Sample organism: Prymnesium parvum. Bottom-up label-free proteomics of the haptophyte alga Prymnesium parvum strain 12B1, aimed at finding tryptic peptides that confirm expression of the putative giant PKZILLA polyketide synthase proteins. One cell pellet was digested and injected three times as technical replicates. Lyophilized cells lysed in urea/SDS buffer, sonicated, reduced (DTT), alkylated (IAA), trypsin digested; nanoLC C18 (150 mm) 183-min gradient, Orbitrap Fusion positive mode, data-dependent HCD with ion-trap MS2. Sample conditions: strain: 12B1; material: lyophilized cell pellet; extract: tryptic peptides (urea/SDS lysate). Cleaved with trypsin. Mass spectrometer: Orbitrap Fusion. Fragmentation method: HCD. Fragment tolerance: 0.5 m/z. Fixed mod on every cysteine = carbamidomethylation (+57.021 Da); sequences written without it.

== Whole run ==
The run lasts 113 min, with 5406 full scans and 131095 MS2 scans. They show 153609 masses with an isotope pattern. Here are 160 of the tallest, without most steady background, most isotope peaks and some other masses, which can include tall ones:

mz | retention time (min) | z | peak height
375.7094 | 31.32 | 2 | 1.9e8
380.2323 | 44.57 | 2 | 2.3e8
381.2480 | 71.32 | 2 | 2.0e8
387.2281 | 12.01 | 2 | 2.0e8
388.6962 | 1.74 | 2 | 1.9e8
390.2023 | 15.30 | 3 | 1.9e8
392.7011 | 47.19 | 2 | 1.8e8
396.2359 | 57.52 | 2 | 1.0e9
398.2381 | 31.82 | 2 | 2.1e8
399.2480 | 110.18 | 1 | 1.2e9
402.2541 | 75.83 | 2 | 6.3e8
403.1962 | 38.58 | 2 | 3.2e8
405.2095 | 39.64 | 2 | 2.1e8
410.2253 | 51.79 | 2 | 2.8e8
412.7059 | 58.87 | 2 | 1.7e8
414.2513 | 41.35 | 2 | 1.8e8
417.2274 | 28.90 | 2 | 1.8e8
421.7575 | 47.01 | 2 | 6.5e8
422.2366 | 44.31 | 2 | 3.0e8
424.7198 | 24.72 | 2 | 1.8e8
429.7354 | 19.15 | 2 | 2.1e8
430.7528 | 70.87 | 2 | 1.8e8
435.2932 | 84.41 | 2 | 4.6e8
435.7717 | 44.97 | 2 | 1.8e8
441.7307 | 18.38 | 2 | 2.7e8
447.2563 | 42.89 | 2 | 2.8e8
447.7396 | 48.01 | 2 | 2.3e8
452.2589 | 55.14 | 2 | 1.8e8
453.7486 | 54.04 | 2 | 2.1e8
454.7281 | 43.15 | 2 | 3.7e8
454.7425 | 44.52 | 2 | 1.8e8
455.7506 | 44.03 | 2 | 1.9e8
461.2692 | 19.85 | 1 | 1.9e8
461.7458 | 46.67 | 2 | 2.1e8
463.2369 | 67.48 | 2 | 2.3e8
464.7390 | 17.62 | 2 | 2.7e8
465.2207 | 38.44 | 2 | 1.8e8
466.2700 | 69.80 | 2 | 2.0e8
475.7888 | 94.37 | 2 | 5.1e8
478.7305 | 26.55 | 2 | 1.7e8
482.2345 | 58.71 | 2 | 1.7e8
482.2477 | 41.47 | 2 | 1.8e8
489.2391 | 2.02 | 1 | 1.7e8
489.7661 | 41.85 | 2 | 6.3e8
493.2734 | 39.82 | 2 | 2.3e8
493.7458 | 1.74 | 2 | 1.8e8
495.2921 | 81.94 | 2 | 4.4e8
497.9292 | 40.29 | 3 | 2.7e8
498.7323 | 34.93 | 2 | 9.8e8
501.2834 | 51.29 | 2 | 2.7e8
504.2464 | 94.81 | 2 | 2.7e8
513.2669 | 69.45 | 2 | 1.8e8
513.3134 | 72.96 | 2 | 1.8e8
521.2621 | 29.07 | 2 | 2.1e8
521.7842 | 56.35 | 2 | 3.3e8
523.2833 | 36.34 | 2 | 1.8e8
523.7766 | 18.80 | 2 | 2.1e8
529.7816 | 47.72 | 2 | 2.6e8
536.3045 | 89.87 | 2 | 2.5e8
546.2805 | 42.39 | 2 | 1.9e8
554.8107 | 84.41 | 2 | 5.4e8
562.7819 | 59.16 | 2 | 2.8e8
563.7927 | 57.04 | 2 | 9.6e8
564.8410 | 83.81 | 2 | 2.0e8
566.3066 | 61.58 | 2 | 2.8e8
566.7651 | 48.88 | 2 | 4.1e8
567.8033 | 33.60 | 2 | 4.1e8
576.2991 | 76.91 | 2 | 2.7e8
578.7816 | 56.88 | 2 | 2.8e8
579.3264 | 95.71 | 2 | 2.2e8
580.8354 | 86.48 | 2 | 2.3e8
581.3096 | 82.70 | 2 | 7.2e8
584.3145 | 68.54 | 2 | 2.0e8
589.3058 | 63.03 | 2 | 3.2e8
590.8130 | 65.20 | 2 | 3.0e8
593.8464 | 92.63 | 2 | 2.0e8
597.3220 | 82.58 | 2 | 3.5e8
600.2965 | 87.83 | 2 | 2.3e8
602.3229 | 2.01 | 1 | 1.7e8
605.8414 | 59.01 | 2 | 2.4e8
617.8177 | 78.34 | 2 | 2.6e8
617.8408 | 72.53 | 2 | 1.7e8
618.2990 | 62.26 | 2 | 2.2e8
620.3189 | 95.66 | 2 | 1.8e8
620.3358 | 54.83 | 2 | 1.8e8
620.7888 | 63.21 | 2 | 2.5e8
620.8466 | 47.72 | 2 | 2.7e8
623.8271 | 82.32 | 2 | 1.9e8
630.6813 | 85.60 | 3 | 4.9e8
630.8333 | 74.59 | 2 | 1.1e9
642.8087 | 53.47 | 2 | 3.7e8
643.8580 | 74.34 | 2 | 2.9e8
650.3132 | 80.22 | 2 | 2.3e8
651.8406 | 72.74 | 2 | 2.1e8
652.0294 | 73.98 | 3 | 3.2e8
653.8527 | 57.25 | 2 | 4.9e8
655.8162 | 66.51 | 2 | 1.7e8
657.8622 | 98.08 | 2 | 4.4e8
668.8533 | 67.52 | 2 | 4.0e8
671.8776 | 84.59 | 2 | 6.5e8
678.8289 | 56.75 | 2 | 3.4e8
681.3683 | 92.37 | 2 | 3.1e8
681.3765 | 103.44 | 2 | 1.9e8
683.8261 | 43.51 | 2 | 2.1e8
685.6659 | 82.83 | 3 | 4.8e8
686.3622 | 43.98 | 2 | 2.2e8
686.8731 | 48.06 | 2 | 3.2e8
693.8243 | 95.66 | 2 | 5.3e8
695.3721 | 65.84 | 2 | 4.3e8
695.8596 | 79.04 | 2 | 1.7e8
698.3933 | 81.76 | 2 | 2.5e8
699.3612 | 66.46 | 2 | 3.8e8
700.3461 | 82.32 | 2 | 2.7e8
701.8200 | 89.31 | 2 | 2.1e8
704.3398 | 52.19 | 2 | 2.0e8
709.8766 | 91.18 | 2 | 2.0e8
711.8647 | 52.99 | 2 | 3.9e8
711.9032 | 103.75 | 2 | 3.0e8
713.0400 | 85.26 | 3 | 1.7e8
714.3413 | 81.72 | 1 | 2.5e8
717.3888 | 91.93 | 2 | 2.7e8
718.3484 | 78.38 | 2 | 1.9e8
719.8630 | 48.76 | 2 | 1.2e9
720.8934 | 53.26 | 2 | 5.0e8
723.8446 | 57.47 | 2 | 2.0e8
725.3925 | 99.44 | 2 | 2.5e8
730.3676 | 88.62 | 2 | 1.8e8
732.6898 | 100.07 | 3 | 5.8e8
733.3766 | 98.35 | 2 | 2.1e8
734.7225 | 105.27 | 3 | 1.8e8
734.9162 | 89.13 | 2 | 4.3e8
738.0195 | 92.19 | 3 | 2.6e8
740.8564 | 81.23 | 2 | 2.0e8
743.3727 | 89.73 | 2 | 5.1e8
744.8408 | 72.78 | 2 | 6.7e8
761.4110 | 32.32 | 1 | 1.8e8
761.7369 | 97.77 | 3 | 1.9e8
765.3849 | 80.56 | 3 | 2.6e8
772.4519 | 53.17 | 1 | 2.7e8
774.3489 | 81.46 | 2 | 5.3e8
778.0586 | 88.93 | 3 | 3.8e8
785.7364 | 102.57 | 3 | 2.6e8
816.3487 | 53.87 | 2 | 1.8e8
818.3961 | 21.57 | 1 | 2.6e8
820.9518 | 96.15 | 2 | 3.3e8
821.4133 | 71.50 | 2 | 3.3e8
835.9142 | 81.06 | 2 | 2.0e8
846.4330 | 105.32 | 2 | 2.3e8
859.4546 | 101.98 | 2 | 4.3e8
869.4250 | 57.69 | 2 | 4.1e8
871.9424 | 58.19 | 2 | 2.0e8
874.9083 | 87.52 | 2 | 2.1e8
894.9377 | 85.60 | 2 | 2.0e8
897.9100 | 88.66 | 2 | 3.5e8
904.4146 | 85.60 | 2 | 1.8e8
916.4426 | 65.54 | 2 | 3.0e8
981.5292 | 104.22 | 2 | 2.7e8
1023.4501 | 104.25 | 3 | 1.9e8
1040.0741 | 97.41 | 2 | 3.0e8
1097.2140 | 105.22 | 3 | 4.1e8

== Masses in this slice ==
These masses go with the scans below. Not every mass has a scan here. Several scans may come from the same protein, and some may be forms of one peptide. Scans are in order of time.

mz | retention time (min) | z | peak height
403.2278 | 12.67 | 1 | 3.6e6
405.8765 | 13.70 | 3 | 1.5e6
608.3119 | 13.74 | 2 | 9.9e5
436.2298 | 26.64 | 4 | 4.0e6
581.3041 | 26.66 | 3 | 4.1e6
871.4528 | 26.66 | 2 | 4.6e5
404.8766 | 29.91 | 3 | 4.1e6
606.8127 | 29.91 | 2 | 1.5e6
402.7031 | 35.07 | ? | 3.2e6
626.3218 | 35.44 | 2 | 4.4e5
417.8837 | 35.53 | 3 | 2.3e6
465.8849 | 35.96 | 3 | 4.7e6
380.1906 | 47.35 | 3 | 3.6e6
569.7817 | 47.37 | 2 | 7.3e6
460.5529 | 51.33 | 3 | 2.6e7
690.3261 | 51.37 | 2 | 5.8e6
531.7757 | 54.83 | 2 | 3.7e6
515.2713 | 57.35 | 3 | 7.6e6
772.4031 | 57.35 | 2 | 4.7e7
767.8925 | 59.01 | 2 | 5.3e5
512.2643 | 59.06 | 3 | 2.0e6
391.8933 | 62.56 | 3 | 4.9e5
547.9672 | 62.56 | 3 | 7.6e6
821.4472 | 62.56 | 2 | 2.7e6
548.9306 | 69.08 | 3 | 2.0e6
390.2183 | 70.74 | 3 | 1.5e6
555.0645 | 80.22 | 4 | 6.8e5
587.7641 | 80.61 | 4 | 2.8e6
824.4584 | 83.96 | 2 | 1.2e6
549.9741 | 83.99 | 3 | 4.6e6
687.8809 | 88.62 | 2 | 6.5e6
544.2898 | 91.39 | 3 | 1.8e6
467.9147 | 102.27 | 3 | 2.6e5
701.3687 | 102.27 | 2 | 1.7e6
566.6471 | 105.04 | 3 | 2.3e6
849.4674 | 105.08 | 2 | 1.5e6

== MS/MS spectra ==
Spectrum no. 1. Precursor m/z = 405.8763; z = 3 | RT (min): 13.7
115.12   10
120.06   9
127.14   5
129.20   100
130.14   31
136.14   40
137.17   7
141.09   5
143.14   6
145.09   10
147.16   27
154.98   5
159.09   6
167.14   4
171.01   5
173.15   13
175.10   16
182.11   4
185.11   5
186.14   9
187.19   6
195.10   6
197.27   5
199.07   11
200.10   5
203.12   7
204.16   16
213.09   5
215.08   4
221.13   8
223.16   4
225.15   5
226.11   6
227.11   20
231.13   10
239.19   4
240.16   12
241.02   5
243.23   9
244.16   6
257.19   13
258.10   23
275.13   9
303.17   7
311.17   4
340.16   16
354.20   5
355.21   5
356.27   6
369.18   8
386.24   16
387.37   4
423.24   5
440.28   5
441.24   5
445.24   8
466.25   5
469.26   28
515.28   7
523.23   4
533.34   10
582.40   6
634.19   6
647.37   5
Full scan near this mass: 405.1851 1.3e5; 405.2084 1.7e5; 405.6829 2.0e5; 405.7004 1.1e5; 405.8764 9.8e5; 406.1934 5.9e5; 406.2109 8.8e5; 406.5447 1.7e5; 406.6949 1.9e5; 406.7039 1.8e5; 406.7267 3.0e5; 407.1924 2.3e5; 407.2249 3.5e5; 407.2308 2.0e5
Top hit: GGKPELTEEQK
Reliability: 99%
Other candidates: nothing close
Peak labels: 147.16 y1 +K; 275.13 y2 +Q; 533.34 y4 +EE; 115.12 b2 +GG; 243.23 b3 +K; 340.16 b4 +P; 469.26 b5 +E; 582.40 b6 +L; 129.20 y1-H2O; 257.19 y2-H2O; 386.24 y3-H2O; 515.28 y4-H2O; 225.15 b3-H2O; 387.37 y3-H2O isotope

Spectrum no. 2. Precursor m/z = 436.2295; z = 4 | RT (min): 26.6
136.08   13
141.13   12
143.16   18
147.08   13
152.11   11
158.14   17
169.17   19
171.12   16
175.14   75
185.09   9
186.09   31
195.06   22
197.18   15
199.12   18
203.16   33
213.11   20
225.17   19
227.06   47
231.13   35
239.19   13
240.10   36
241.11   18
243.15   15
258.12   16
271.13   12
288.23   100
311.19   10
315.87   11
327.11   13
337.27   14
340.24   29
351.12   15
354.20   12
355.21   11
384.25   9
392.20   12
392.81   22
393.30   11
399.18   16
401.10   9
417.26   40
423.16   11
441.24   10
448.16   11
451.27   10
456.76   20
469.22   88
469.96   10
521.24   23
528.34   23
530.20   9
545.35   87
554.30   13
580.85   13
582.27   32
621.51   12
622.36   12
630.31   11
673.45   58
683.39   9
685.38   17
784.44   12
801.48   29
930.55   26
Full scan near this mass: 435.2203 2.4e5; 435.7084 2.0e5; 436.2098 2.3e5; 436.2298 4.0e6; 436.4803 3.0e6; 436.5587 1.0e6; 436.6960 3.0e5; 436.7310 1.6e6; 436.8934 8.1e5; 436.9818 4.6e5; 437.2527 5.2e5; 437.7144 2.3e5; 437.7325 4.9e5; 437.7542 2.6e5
Compared with scan 1, the neutral mass is about 526.28 Da heavier. Recurring here: that scan's b3, b4, b5 and b6. Shifted by that mass: that scan's y1 to 673.45 (y5 here), y2 to 801.48 (y6 here).
Top hit: GGKPELTEEQKQEIR
Reliability: 99%
Other candidates: nothing close
Peak labels: 175.14 y1 +R; 288.23 y2 +I; 417.26 y3 +E; 545.35 y4 +Q; 673.45 y5 +K; 337.27 y5²⁺; 801.48 y6 +Q; 930.55 y7 +E; 530.20 y8²⁺ +E; 580.85 y9²⁺ +T; 243.15 b3 +GGK; 340.24 b4 +P; 469.22 b5 +E; 582.27 b6 +L; 683.39 b7 +T; 158.14 y1-NH3; 528.34 y4-NH3; 225.17 b3-H2O; 451.27 b5-H2O; 441.24 a5; 784.44 b14²⁺ or y6-NH3

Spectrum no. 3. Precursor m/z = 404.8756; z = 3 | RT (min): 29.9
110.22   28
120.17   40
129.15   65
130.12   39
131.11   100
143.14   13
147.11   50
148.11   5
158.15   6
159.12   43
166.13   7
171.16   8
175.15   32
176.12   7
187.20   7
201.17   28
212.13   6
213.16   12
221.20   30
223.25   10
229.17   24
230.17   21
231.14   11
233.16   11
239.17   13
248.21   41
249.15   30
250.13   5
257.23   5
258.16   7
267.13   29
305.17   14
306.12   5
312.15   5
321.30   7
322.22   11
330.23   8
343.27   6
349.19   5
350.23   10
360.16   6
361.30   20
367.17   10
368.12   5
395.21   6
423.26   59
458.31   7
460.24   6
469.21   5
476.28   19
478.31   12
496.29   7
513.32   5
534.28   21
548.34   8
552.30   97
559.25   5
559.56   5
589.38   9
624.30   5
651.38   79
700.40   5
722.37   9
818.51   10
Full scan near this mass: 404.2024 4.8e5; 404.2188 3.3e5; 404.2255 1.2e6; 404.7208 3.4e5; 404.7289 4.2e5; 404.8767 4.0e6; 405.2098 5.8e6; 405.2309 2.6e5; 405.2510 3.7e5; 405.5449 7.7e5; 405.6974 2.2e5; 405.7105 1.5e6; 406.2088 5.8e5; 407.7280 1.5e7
Top hit: GAEHTQLDLTK
Reliability: 99%
Other candidates: nothing close
Peak labels: 147.11 y1 +K; 248.21 y2 +T; 361.30 y3 +L; 476.28 y4 +D; 589.38 y5 +L; 818.51 y7 +TQ; 478.31 y8²⁺ +H; 129.15 b2 +GA; 258.16 b3 +E; 395.21 b4 +H; 496.29 b5 +T; 624.30 b6 +Q; 343.27 y3-H2O; 458.31 y4-H2O; 700.40 y6-NH3; 350.23 y6-H2O²⁺; 367.17 a4; 110.22 immonium H

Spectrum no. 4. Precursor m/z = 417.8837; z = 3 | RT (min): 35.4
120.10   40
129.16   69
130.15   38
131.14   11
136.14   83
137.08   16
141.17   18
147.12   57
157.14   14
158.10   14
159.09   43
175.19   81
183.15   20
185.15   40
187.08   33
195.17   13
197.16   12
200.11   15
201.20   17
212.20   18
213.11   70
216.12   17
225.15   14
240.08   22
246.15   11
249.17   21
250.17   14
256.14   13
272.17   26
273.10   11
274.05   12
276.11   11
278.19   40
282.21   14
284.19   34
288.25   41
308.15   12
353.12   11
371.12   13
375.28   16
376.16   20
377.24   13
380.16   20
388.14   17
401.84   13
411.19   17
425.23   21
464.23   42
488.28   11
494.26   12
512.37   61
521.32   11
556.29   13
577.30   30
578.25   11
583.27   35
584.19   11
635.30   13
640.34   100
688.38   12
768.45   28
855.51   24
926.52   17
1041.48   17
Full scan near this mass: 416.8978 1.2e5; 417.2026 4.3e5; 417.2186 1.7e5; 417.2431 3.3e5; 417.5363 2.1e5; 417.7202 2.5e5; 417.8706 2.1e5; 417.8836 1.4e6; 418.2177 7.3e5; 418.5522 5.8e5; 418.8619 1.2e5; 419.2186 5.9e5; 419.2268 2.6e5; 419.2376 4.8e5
Top hit: LPDASQGASHLR
Reliability: 99%
Other candidates: nothing close
Peak labels: 175.19 y1 +R; 288.25 y2 +L; 425.23 y3 +H; 213.11 y3²⁺; 512.37 y4 +S; 583.27 y5 +A; 640.34 y6 +G; 768.45 y7 +Q; 855.51 y8 +S; 926.52 y9 +A; 464.23 y9²⁺; 1041.48 y10 +D; 521.32 y10²⁺; 157.14 y1-H2O; 158.10 y1-NH3; 183.15 a2; 584.19 y5 isotope

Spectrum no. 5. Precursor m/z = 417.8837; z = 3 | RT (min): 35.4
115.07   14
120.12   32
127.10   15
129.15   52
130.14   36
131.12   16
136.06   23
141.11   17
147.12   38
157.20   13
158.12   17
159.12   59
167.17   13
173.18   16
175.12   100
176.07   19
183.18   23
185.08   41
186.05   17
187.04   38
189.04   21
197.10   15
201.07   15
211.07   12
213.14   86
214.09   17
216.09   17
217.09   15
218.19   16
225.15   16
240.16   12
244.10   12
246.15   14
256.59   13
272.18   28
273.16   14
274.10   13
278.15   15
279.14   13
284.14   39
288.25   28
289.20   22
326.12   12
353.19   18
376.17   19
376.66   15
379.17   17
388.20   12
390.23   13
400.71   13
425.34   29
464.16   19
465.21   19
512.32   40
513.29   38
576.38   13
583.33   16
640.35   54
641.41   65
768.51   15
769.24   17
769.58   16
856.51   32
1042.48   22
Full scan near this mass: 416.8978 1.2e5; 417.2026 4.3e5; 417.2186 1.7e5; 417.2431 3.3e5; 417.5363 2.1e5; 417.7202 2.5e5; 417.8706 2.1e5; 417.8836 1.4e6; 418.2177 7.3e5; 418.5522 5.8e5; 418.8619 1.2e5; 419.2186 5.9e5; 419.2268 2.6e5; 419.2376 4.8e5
Same precursor as scan 4 and at about the same time. The peaks in common include scan 4's y1, y2, y3, y3²⁺, y4, y5, y6 and y7.
Top hit: LPDASQGASHLR
Reliability: 99%
Other candidates: nothing close
Peak labels: 175.12 y1 +R; 288.25 y2 +L; 425.34 y3 +H; 213.14 y3²⁺; 512.32 y4 +S; 583.33 y5 +A; 640.35 y6 +G; 768.51 y7 +Q; 326.12 b3 +LPD; 158.12 y1-NH3; 183.18 a2

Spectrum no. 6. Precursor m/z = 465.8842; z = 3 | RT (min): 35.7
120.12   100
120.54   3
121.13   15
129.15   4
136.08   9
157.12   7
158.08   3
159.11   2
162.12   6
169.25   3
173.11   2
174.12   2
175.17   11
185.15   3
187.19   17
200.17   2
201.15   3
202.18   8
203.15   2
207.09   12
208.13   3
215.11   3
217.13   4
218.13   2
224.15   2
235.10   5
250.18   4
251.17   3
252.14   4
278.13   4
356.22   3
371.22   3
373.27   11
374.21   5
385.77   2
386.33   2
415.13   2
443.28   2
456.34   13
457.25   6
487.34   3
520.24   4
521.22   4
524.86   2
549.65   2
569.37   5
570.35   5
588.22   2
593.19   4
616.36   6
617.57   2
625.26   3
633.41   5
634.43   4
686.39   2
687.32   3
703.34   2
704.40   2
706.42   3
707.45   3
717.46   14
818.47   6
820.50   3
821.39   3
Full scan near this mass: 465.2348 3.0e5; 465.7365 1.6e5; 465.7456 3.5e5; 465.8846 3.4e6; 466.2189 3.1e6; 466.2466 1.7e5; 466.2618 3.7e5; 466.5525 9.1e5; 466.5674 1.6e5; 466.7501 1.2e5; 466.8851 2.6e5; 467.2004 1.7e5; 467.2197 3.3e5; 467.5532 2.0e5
Top hit: FSNYNHIM(+15.99)PTR
Reliability: 99%
Other candidates: nothing close
Peak labels: 175.17 y1 +R; 373.27 y3 +PT; 187.19 y3²⁺; 520.24 y4 +M(+15.99); 633.41 y5 +I; 385.77 y6²⁺ +H; 235.10 b2 +FS; 157.12 y1-H2O; 356.22 y3-NH3; 217.13 b2-H2O; 207.09 a2; 120.12 immonium F; 136.08 immonium Y

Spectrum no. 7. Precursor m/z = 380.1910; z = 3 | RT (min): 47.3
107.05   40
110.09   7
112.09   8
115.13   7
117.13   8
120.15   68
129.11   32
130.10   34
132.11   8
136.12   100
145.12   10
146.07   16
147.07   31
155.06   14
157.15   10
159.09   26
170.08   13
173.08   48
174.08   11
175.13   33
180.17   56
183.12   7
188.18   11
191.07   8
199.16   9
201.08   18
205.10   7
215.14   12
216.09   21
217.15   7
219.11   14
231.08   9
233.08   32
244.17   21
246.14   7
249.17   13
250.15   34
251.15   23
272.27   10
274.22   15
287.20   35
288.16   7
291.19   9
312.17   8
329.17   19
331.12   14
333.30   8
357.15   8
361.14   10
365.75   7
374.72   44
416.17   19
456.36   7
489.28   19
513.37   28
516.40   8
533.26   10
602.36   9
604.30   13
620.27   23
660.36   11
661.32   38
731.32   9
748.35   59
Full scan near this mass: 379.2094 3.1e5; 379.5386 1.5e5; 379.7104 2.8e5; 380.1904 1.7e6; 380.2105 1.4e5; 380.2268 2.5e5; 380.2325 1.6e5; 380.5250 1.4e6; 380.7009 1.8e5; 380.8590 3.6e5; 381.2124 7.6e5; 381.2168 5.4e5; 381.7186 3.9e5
Top hit: NYLSGDRWK
Reliability: 99%
Other candidates: nothing close
Peak labels: 147.07 y1 +K; 333.30 y2 +W; 489.28 y3 +R; 604.30 y4 +D; 661.32 y5 +G; 331.12 y5²⁺; 748.35 y6 +S; 374.72 y6²⁺; 129.11 y1-H2O; 365.75 y6-H2O²⁺; 250.15 a2 or y6³⁺; 136.12 immonium Y; 159.09 immonium W

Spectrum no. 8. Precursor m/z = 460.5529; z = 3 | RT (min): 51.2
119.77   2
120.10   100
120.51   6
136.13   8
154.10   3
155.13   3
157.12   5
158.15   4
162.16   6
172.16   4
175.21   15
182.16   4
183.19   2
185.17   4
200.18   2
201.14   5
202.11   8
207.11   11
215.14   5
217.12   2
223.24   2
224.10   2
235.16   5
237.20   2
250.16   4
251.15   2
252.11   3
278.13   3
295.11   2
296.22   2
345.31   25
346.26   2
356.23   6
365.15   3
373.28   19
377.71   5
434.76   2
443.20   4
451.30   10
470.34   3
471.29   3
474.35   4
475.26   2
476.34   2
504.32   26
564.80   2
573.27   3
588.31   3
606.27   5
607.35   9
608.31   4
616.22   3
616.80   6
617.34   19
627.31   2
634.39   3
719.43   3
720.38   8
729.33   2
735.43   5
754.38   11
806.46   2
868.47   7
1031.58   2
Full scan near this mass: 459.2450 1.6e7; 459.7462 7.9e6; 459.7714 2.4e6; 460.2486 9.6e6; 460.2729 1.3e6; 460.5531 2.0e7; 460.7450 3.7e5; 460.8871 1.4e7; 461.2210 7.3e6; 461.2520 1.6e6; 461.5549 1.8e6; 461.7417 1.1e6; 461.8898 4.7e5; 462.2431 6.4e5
Relative to scan 6, this peptide measures about 15.99 Da lighter. Shared peaks include scan 6's b2, y1 and y3. Moved by the same mass, divided by the ion's charge: scan 6's y4 to 504.32, y5 to 617.34, y6²⁺ to 377.71.
Top hit: FSNYNHIMPTR
Reliability: 99%
Other candidates: nothing close
Peak labels: 175.21 y1 +R; 373.28 y3 +PT; 504.32 y4 +M; 617.34 y5 +I; 754.38 y6 +H; 377.71 y6²⁺; 868.47 y7 +N; 434.76 y7²⁺; 1031.58 y8 +Y; 573.27 y9²⁺ +N; 616.80 y10²⁺ +S; 235.16 b2 +FS; 157.12 y1-H2O; 356.23 y3-NH3; 217.12 b2-H2O; 207.11 a2; 120.10 immonium F; 136.13 immonium Y

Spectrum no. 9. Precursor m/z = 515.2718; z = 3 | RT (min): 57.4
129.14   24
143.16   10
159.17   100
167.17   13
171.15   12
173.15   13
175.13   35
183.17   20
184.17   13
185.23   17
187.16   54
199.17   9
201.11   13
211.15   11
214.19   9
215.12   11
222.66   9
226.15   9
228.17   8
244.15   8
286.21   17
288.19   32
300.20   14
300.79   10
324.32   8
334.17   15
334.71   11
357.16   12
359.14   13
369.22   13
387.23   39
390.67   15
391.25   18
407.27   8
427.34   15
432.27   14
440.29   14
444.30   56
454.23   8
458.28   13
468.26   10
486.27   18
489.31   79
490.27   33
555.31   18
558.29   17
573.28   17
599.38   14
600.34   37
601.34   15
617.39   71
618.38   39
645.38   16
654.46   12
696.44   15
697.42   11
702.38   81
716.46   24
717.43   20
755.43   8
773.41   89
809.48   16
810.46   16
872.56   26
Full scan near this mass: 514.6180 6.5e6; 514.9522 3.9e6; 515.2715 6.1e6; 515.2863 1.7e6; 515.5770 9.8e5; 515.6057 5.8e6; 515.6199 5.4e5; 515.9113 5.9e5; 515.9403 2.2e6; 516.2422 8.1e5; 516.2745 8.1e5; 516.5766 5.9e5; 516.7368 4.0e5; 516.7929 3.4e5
Top hit: SVVTADVVAGSNPTAR
Reliability: 99%
Other candidates: nothing close
Peak labels: 175.13 y1 +R; 444.30 y4 +PTA; 222.66 y4²⁺; 558.29 y5 +N; 645.38 y6 +S; 702.38 y7 +G; 773.41 y8 +A; 872.56 y9 +V; 486.27 y10²⁺ +V; 187.16 b2 +SV; 286.21 b3 +V; 458.28 b5 +TA; 573.28 b6 +D; 599.38 b13²⁺; 228.17 y2-H2O; 369.22 b4-H2O; 440.29 b5-H2O; 555.31 b6-H2O; 159.17 a2; 387.23 b4 or y8²⁺

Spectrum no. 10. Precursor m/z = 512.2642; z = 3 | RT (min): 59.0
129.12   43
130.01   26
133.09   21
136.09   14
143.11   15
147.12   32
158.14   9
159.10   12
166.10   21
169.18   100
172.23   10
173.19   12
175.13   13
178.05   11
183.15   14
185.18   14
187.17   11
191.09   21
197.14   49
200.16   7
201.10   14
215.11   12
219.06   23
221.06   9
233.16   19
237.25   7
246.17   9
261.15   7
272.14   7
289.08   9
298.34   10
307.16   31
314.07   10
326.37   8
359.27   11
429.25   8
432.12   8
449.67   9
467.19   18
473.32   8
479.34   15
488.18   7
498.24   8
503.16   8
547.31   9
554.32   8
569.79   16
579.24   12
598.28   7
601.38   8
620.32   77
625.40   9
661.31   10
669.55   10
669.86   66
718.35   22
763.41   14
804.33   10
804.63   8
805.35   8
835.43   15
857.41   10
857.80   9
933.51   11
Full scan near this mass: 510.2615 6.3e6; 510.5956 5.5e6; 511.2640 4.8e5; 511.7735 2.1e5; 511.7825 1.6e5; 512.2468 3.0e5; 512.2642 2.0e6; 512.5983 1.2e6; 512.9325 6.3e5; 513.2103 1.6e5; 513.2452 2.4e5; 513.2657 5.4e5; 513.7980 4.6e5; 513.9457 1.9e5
Top hit: VPVTFRPLASCCK
Reliability: 99%
Other candidates: nothing close
Peak labels: 147.12 y1 +K; 307.16 y2 +C; 467.19 y3 +C; 554.32 y4 +S; 625.40 y5 +A; 835.43 y7 +PL; 569.79 y9²⁺ +FR; 620.32 y10²⁺ +T; 669.86 y11²⁺ +V; 718.35 y12²⁺ +P; 197.14 b2 +VP; 129.12 y1-H2O; 169.18 a2

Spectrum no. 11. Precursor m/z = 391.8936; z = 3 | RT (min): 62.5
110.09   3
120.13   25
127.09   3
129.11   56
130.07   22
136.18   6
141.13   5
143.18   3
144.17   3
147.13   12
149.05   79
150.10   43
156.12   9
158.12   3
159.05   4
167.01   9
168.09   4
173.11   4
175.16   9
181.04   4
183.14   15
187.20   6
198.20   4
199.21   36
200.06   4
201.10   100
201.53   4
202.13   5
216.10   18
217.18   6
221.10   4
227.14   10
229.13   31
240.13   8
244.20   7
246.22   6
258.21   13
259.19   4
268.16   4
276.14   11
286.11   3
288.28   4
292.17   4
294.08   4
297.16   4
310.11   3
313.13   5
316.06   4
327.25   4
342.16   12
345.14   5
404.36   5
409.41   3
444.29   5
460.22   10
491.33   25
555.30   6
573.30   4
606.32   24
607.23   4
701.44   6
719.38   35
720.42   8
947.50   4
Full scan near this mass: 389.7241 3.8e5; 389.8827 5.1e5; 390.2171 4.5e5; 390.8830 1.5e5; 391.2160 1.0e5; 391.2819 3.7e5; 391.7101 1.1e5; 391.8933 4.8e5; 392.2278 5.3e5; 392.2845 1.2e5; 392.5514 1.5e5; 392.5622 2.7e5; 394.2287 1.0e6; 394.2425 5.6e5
Top hit: ILDILDSKEK
Reliability: 99%
Other candidates: nothing close
Peak labels: 147.13 y1 +K; 276.14 y2 +E; 404.36 y3 +K; 491.33 y4 +S; 606.32 y5 +D; 719.38 y6 +L; 947.50 y8 +DI; 227.14 b2 +IL; 342.16 b3 +D; 129.11 y1-H2O; 258.21 y2-H2O; 199.21 a2; 607.23 y5 isotope; 720.42 y6 isotope

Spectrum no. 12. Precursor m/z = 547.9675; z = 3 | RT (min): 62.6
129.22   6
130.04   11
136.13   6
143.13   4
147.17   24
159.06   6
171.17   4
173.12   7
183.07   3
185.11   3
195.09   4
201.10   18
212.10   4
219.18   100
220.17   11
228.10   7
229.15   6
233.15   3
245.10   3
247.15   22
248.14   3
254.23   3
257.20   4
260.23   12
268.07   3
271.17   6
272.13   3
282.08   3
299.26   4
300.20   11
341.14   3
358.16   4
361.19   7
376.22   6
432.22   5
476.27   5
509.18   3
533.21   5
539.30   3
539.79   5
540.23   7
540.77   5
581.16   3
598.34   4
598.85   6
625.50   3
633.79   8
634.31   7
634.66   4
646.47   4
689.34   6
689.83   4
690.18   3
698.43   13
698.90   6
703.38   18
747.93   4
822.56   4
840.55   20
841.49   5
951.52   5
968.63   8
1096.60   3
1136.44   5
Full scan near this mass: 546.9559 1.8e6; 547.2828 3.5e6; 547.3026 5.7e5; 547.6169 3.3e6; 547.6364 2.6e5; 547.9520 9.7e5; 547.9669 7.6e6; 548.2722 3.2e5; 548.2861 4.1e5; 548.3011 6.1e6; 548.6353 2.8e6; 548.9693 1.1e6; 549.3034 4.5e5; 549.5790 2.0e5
Top hit: FVEAVQQHGLTATLK
Reliability: 99%
Other candidates: nothing close
Peak labels: 147.17 y1 +K; 260.23 y2 +L; 361.19 y3 +T; 432.22 y4 +A; 646.47 y6 +LT; 703.38 y7 +G; 840.55 y8 +H; 968.63 y9 +Q; 1096.60 y10 +Q; 598.34 y11²⁺ +V; 633.79 y12²⁺ +A; 698.43 y13²⁺ +E; 747.93 y14²⁺ +V; 247.15 b2 +FV; 376.22 b3 +E; 130.04 y1-NH3; 951.52 y9-NH3; 358.16 b3-H2O; 219.18 a2; 841.49 y8 isotope

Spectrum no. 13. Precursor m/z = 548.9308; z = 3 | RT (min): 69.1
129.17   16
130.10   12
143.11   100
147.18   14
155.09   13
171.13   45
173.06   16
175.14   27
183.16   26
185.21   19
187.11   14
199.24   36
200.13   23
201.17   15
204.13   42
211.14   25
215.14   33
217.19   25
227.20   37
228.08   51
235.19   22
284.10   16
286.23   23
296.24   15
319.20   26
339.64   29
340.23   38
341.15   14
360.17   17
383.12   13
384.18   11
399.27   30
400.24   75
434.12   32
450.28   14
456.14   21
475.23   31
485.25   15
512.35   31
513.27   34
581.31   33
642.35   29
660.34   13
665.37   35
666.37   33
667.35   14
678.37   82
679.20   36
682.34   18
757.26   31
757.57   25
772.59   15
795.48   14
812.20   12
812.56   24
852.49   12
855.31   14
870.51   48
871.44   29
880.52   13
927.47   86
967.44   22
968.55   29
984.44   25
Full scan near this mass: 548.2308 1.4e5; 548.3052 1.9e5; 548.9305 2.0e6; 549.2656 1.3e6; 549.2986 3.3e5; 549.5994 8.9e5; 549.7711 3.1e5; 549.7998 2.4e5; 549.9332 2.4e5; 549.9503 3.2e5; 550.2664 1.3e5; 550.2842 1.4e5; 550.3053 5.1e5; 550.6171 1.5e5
Top hit: no peptide assigned

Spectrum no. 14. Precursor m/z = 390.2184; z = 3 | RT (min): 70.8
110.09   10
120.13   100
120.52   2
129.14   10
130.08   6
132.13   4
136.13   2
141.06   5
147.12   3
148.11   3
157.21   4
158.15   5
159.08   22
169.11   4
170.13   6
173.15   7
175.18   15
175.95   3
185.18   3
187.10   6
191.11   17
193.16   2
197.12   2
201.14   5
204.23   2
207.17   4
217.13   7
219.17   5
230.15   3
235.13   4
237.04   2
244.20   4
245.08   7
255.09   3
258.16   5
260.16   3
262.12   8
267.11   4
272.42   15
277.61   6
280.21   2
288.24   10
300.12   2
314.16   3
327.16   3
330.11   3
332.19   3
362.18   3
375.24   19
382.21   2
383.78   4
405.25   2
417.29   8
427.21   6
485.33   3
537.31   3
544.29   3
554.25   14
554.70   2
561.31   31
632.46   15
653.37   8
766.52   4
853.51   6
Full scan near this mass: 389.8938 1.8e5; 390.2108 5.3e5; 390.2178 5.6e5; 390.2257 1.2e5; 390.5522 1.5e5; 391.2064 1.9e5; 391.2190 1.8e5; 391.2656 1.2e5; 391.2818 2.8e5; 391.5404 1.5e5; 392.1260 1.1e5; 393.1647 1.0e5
Top hit: APFSLVHELR
Reliability: 99%
Other candidates: nothing close
Peak labels: 175.18 y1 +R; 288.24 y2 +L; 417.29 y3 +E; 554.25 y4 +H; 653.37 y5 +V; 766.52 y6 +L; 383.78 y6²⁺; 853.51 y7 +S; 169.11 b2 +AP; 159.08 b3²⁺ +F; 158.15 y1-NH3; 537.31 y4-NH3; 110.09 immonium H; 120.13 immonium F

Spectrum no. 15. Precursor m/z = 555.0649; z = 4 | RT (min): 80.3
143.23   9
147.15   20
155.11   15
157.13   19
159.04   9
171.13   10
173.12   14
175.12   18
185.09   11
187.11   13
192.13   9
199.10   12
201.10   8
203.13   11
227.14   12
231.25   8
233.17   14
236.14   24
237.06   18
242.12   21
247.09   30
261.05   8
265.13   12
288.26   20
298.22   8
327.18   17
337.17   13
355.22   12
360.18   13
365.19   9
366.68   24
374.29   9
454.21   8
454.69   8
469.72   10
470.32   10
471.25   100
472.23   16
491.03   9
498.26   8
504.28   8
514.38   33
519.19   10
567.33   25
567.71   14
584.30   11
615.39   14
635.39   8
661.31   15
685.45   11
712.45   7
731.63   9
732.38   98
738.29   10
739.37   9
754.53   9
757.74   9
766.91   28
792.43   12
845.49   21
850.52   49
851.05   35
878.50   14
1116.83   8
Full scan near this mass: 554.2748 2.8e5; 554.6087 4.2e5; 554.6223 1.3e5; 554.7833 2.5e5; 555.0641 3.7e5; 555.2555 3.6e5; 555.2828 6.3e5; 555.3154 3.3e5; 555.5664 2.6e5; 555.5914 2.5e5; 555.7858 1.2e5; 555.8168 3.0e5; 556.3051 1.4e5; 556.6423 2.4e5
Top hit: YPGSLPEALRPKPGGLLPAQR
Reliability: 99%
Other candidates: nothing close
Peak labels: 175.12 y1 +R; 374.29 y3 +AQ; 471.25 y4 +P; 236.14 y4²⁺; 584.30 y5 +L; 754.53 y7 +GL; 519.19 y10²⁺ +KPG; 850.52 y16²⁺; 261.05 b2 +YP; 615.39 b6; 732.38 b14²⁺; 157.13 y1-H2O; 454.21 y4-NH3; 1116.83 y11-NH3; 233.17 a2; 567.33 y11²⁺ or y5-NH3; 472.23 y4 isotope

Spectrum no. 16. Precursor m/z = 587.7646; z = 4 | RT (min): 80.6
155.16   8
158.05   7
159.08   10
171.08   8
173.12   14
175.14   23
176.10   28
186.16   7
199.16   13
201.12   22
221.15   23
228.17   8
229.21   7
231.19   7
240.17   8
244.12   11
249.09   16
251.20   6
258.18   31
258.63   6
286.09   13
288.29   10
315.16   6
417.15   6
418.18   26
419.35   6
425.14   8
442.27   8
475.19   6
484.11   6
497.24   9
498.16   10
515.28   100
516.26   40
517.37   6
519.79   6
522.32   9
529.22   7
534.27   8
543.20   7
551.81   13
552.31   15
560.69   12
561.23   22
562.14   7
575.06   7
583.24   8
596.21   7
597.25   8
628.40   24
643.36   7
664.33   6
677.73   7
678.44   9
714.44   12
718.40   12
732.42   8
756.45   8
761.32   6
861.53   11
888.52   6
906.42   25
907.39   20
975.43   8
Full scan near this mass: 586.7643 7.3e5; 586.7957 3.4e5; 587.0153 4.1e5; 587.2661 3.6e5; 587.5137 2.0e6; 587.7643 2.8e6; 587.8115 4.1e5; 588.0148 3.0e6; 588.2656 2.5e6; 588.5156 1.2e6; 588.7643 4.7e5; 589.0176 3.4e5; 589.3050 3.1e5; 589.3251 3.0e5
Top hit: no reliable match

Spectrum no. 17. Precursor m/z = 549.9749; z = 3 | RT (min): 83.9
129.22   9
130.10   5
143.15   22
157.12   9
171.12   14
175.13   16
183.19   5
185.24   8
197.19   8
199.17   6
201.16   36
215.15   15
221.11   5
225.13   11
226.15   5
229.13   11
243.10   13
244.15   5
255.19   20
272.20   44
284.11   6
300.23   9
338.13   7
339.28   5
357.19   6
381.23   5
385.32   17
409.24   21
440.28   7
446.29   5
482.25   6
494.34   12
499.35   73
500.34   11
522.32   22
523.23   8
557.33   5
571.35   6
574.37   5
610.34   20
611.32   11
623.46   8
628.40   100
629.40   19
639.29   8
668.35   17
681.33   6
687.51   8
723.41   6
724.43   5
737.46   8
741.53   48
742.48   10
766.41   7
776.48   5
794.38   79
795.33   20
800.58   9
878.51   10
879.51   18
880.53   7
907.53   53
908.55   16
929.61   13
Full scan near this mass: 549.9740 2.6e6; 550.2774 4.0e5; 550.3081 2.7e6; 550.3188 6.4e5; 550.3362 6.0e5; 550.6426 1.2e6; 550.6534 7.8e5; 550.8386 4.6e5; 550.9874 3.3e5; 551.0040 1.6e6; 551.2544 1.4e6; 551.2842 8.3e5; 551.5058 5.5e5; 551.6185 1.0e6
Top hit: ALSHITGGGLLENLPR
Reliability: 99%
Other candidates: nothing close
Peak labels: 175.13 y1 +R; 385.32 y3 +LP; 499.35 y4 +N; 628.40 y5 +E; 741.53 y6 +L; 185.24 b2 +AL; 409.24 b4 +SH; 522.32 b5 +I; 794.38 b9; 907.53 b10 +L; 482.25 y4-NH3; 610.34 y5-H2O; 776.48 b9-H2O; 381.23 a4; 494.34 a5; 157.12 a2 or y1-H2O; 255.19 y2-NH3 or b3-NH3; 272.20 y2 or b3; 623.46 b6 or b13-H2O²⁺; 737.46 b8 or b15²⁺; 500.34 y4 isotope; 523.23 b5 isotope; 629.40 y5 isotope; 742.48 y6 isotope; 795.33 b9 isotope; 908.55 b10 isotope

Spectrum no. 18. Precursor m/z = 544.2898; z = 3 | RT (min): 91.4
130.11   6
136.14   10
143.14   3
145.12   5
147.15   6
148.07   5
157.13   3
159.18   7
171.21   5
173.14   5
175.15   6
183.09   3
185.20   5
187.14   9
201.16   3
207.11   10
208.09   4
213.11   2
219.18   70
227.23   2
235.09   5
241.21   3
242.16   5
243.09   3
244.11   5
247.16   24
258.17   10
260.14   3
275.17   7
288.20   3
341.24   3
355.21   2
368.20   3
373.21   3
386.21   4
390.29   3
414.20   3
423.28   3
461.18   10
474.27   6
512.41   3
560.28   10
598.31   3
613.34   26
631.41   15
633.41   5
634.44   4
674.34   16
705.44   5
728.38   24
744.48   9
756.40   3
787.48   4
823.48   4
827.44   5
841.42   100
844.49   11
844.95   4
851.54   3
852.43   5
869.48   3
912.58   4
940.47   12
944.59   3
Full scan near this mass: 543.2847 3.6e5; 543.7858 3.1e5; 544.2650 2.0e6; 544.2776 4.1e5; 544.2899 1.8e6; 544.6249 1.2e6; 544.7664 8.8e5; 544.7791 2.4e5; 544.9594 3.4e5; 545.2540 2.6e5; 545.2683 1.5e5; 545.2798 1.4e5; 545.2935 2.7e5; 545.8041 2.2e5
Top hit: ATSVGEAASLLAVADQK
Reliability: 99%
Other candidates: nothing close
Peak labels: 147.15 y1 +K; 275.17 y2 +Q; 390.29 y3 +D; 461.18 y4 +A; 560.28 y5 +V; 631.41 y6 +A; 744.48 y7 +L; 944.59 y9 +SL; 173.14 b2 +AT; 260.14 b3 +S; 130.11 y1-NH3; 258.17 y2-NH3; 613.34 y6-H2O; 242.16 b3-H2O; 341.24 b4-H2O; 598.31 b7-H2O; 756.40 b9-H2O; 869.48 b10-H2O; 145.12 a2

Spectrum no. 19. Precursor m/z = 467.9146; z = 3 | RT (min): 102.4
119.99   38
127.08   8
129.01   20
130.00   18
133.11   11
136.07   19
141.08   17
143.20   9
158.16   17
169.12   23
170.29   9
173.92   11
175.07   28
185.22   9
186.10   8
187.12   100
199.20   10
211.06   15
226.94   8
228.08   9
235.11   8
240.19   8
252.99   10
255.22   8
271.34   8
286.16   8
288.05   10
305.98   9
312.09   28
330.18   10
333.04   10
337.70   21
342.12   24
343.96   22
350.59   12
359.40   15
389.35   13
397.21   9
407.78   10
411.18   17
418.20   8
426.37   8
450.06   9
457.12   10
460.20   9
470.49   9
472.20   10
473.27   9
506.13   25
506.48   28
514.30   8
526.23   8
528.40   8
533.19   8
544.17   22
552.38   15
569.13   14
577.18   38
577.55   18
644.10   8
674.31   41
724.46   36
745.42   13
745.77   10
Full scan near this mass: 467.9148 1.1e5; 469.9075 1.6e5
Top hit: DVEEALAPAFAIR
Reliability: 99%
Other candidates: nothing close
Peak labels: 175.07 y1 +R; 288.05 y2 +I; 506.13 y4 +FA; 577.18 y5 +A; 674.31 y6 +P; 337.70 y6²⁺; 745.42 y7 +A; 644.10 y12²⁺; 343.96 b3 +DVE; 544.17 b5 +EA; 526.23 b5-H2O; 187.12 a2; 119.99 immonium F

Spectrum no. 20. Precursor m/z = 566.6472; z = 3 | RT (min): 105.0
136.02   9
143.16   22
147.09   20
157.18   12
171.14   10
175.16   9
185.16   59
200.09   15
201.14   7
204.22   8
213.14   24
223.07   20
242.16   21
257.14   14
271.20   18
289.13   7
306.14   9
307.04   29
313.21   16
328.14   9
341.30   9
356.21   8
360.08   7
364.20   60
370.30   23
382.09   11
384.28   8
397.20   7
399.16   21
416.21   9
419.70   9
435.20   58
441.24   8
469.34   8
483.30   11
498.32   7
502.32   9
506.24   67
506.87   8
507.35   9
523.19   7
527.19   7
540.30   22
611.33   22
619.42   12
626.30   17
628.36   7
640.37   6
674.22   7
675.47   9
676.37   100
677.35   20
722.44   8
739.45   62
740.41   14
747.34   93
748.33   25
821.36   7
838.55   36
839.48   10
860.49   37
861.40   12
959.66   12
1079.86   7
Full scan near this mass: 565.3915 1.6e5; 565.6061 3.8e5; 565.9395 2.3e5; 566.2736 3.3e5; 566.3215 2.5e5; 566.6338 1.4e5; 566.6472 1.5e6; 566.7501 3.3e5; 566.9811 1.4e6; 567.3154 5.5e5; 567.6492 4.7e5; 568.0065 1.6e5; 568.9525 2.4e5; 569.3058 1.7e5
Top hit: LVGAQAAQVLAGIAAGCK
Reliability: 99%
Other candidates: nothing close
Peak labels: 147.09 y1 +K; 307.04 y2 +C; 364.20 y3 +G; 435.20 y4 +A; 506.24 y5 +A; 619.42 y6 +I; 676.37 y7 +G; 747.34 y8 +A; 860.49 y9 +L; 959.66 y10 +V; 213.14 b2 +LV; 341.30 b4 +GA; 469.34 b5 +Q; 540.30 b6 +A; 611.33 b7 +A; 739.45 b8 +Q; 838.55 b9 +V; 419.70 b9²⁺; 289.13 y2-H2O; 523.19 b6-NH3; 722.44 b8-NH3; 821.36 b9-NH3; 185.16 a2; 242.16 a3; 313.21 a4; 441.24 a5; 677.35 y7 isotope; 740.41 b8 isotope; 748.33 y8 isotope; 839.48 b9 isotope; 861.40 y9 isotope

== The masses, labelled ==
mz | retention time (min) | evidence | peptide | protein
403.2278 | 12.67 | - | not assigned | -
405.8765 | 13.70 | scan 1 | GGKPELTEEQK | EF-hand domain-containing protein (A0AB34IT87)
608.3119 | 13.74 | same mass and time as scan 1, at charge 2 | GGKPELTEEQK | EF-hand domain-containing protein (A0AB34IT87)
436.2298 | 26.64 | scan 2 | GGKPELTEEQKQEIR | EF-hand domain-containing protein (A0AB34IT87)
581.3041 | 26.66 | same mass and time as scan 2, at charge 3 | GGKPELTEEQKQEIR | EF-hand domain-containing protein (A0AB34IT87)
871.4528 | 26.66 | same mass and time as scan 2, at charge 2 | GGKPELTEEQKQEIR | EF-hand domain-containing protein (A0AB34IT87)
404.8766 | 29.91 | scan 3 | GAEHTQLDLTK | Uncharacterized protein (A0AB34ILC9)
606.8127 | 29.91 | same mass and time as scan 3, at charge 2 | GAEHTQLDLTK | Uncharacterized protein (A0AB34ILC9)
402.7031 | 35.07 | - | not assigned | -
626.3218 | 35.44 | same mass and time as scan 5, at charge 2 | LPDASQGASHLR | Plant heme peroxidase family profile domain-containing protein (A0AB34K399)
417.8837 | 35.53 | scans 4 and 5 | LPDASQGASHLR | Plant heme peroxidase family profile domain-containing protein (A0AB34K399)
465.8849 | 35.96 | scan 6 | FSNYNHIM(+15.99)PTR | 60S ribosomal protein L27 (A0AB34J9C9)
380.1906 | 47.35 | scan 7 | NYLSGDRWK | GST N-terminal domain-containing protein (A0AB34J7R3)
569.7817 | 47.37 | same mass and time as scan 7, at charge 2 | NYLSGDRWK | GST N-terminal domain-containing protein (A0AB34J7R3)
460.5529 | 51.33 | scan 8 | FSNYNHIMPTR | 60S ribosomal protein L27 (A0AB34J9C9)
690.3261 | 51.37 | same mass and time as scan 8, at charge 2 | FSNYNHIMPTR | 60S ribosomal protein L27 (A0AB34J9C9)
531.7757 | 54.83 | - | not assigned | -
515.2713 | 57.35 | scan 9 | SVVTADVVAGSNPTAR | 60S ribosomal protein L27 (A0AB34J9C9)
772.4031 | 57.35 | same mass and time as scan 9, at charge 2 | SVVTADVVAGSNPTAR | 60S ribosomal protein L27 (A0AB34J9C9)
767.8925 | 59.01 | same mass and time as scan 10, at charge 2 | VPVTFRPLASCCK | ATP-grasp domain-containing protein (A0AB34JWF2)
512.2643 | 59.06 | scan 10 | VPVTFRPLASCCK | ATP-grasp domain-containing protein (A0AB34JWF2)
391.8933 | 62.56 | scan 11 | ILDILDSKEK | Prolyl endopeptidase (A0AB34ITX2)
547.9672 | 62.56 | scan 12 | FVEAVQQHGLTATLK | FAS1 domain-containing protein (A0AB34JXS5)
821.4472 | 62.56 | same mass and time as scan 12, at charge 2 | FVEAVQQHGLTATLK | FAS1 domain-containing protein (A0AB34JXS5)
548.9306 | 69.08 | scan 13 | not assigned | -
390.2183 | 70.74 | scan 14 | APFSLVHELR | CCR4-NOT transcription complex subunit 1 (A0AB34KCL7)
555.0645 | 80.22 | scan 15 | YPGSLPEALRPKPGGLLPAQR | CCR4-NOT transcription complex subunit 1 (A0AB34KCL7)
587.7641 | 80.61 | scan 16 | not assigned | -
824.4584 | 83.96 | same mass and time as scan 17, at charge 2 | ALSHITGGGLLENLPR | ATP-grasp domain-containing protein (A0AB34JWF2)
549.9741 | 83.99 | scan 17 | ALSHITGGGLLENLPR | ATP-grasp domain-containing protein (A0AB34JWF2)
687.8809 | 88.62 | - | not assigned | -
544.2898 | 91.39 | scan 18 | ATSVGEAASLLAVADQK | Uncharacterized protein (A0AB34ILC9)
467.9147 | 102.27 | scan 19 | DVEEALAPAFAIR | CCR4-NOT transcription complex subunit 1 (A0AB34KCL7)
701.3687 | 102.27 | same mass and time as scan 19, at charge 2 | DVEEALAPAFAIR | CCR4-NOT transcription complex subunit 1 (A0AB34KCL7)
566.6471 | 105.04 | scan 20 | LVGAQAAQVLAGIAAGCK | ATP-grasp domain-containing protein (A0AB34JWF2)
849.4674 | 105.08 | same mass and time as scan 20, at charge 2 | LVGAQAAQVLAGIAAGCK | ATP-grasp domain-containing protein (A0AB34JWF2)

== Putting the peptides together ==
- Scans 1 and 2: 2 peptides of EF-hand domain-containing protein (AB1Y20_008037, A0AB34IT87). These scans cover residues 16-30 of its 168 residues.
- Scans 3 and 18: 2 peptides of Uncharacterized protein (AB1Y20_012707, A0AB34ILC9). These scans cover residues 436-446 and 614-630 of its 766 residues.
- Scans 6, 8 and 9: 2 peptides of 60S ribosomal protein L27 (AB1Y20_004269, A0AB34J9C9). These scans cover residues 81-91 and 100-115 of its 148 residues.
- Scans 10, 17 and 20: 3 peptides of ATP-grasp domain-containing protein (AB1Y20_020128, A0AB34JWF2). These scans cover residues 337-349, 769-786 and 902-917 of its 1018 residues.
- Scans 14, 15 and 19: 3 peptides of CCR4-NOT transcription complex subunit 1 (AB1Y20_001101, A0AB34KCL7). These scans cover residues 1674-1686, 1708-1728 and 2445-2454 of its 2635 residues.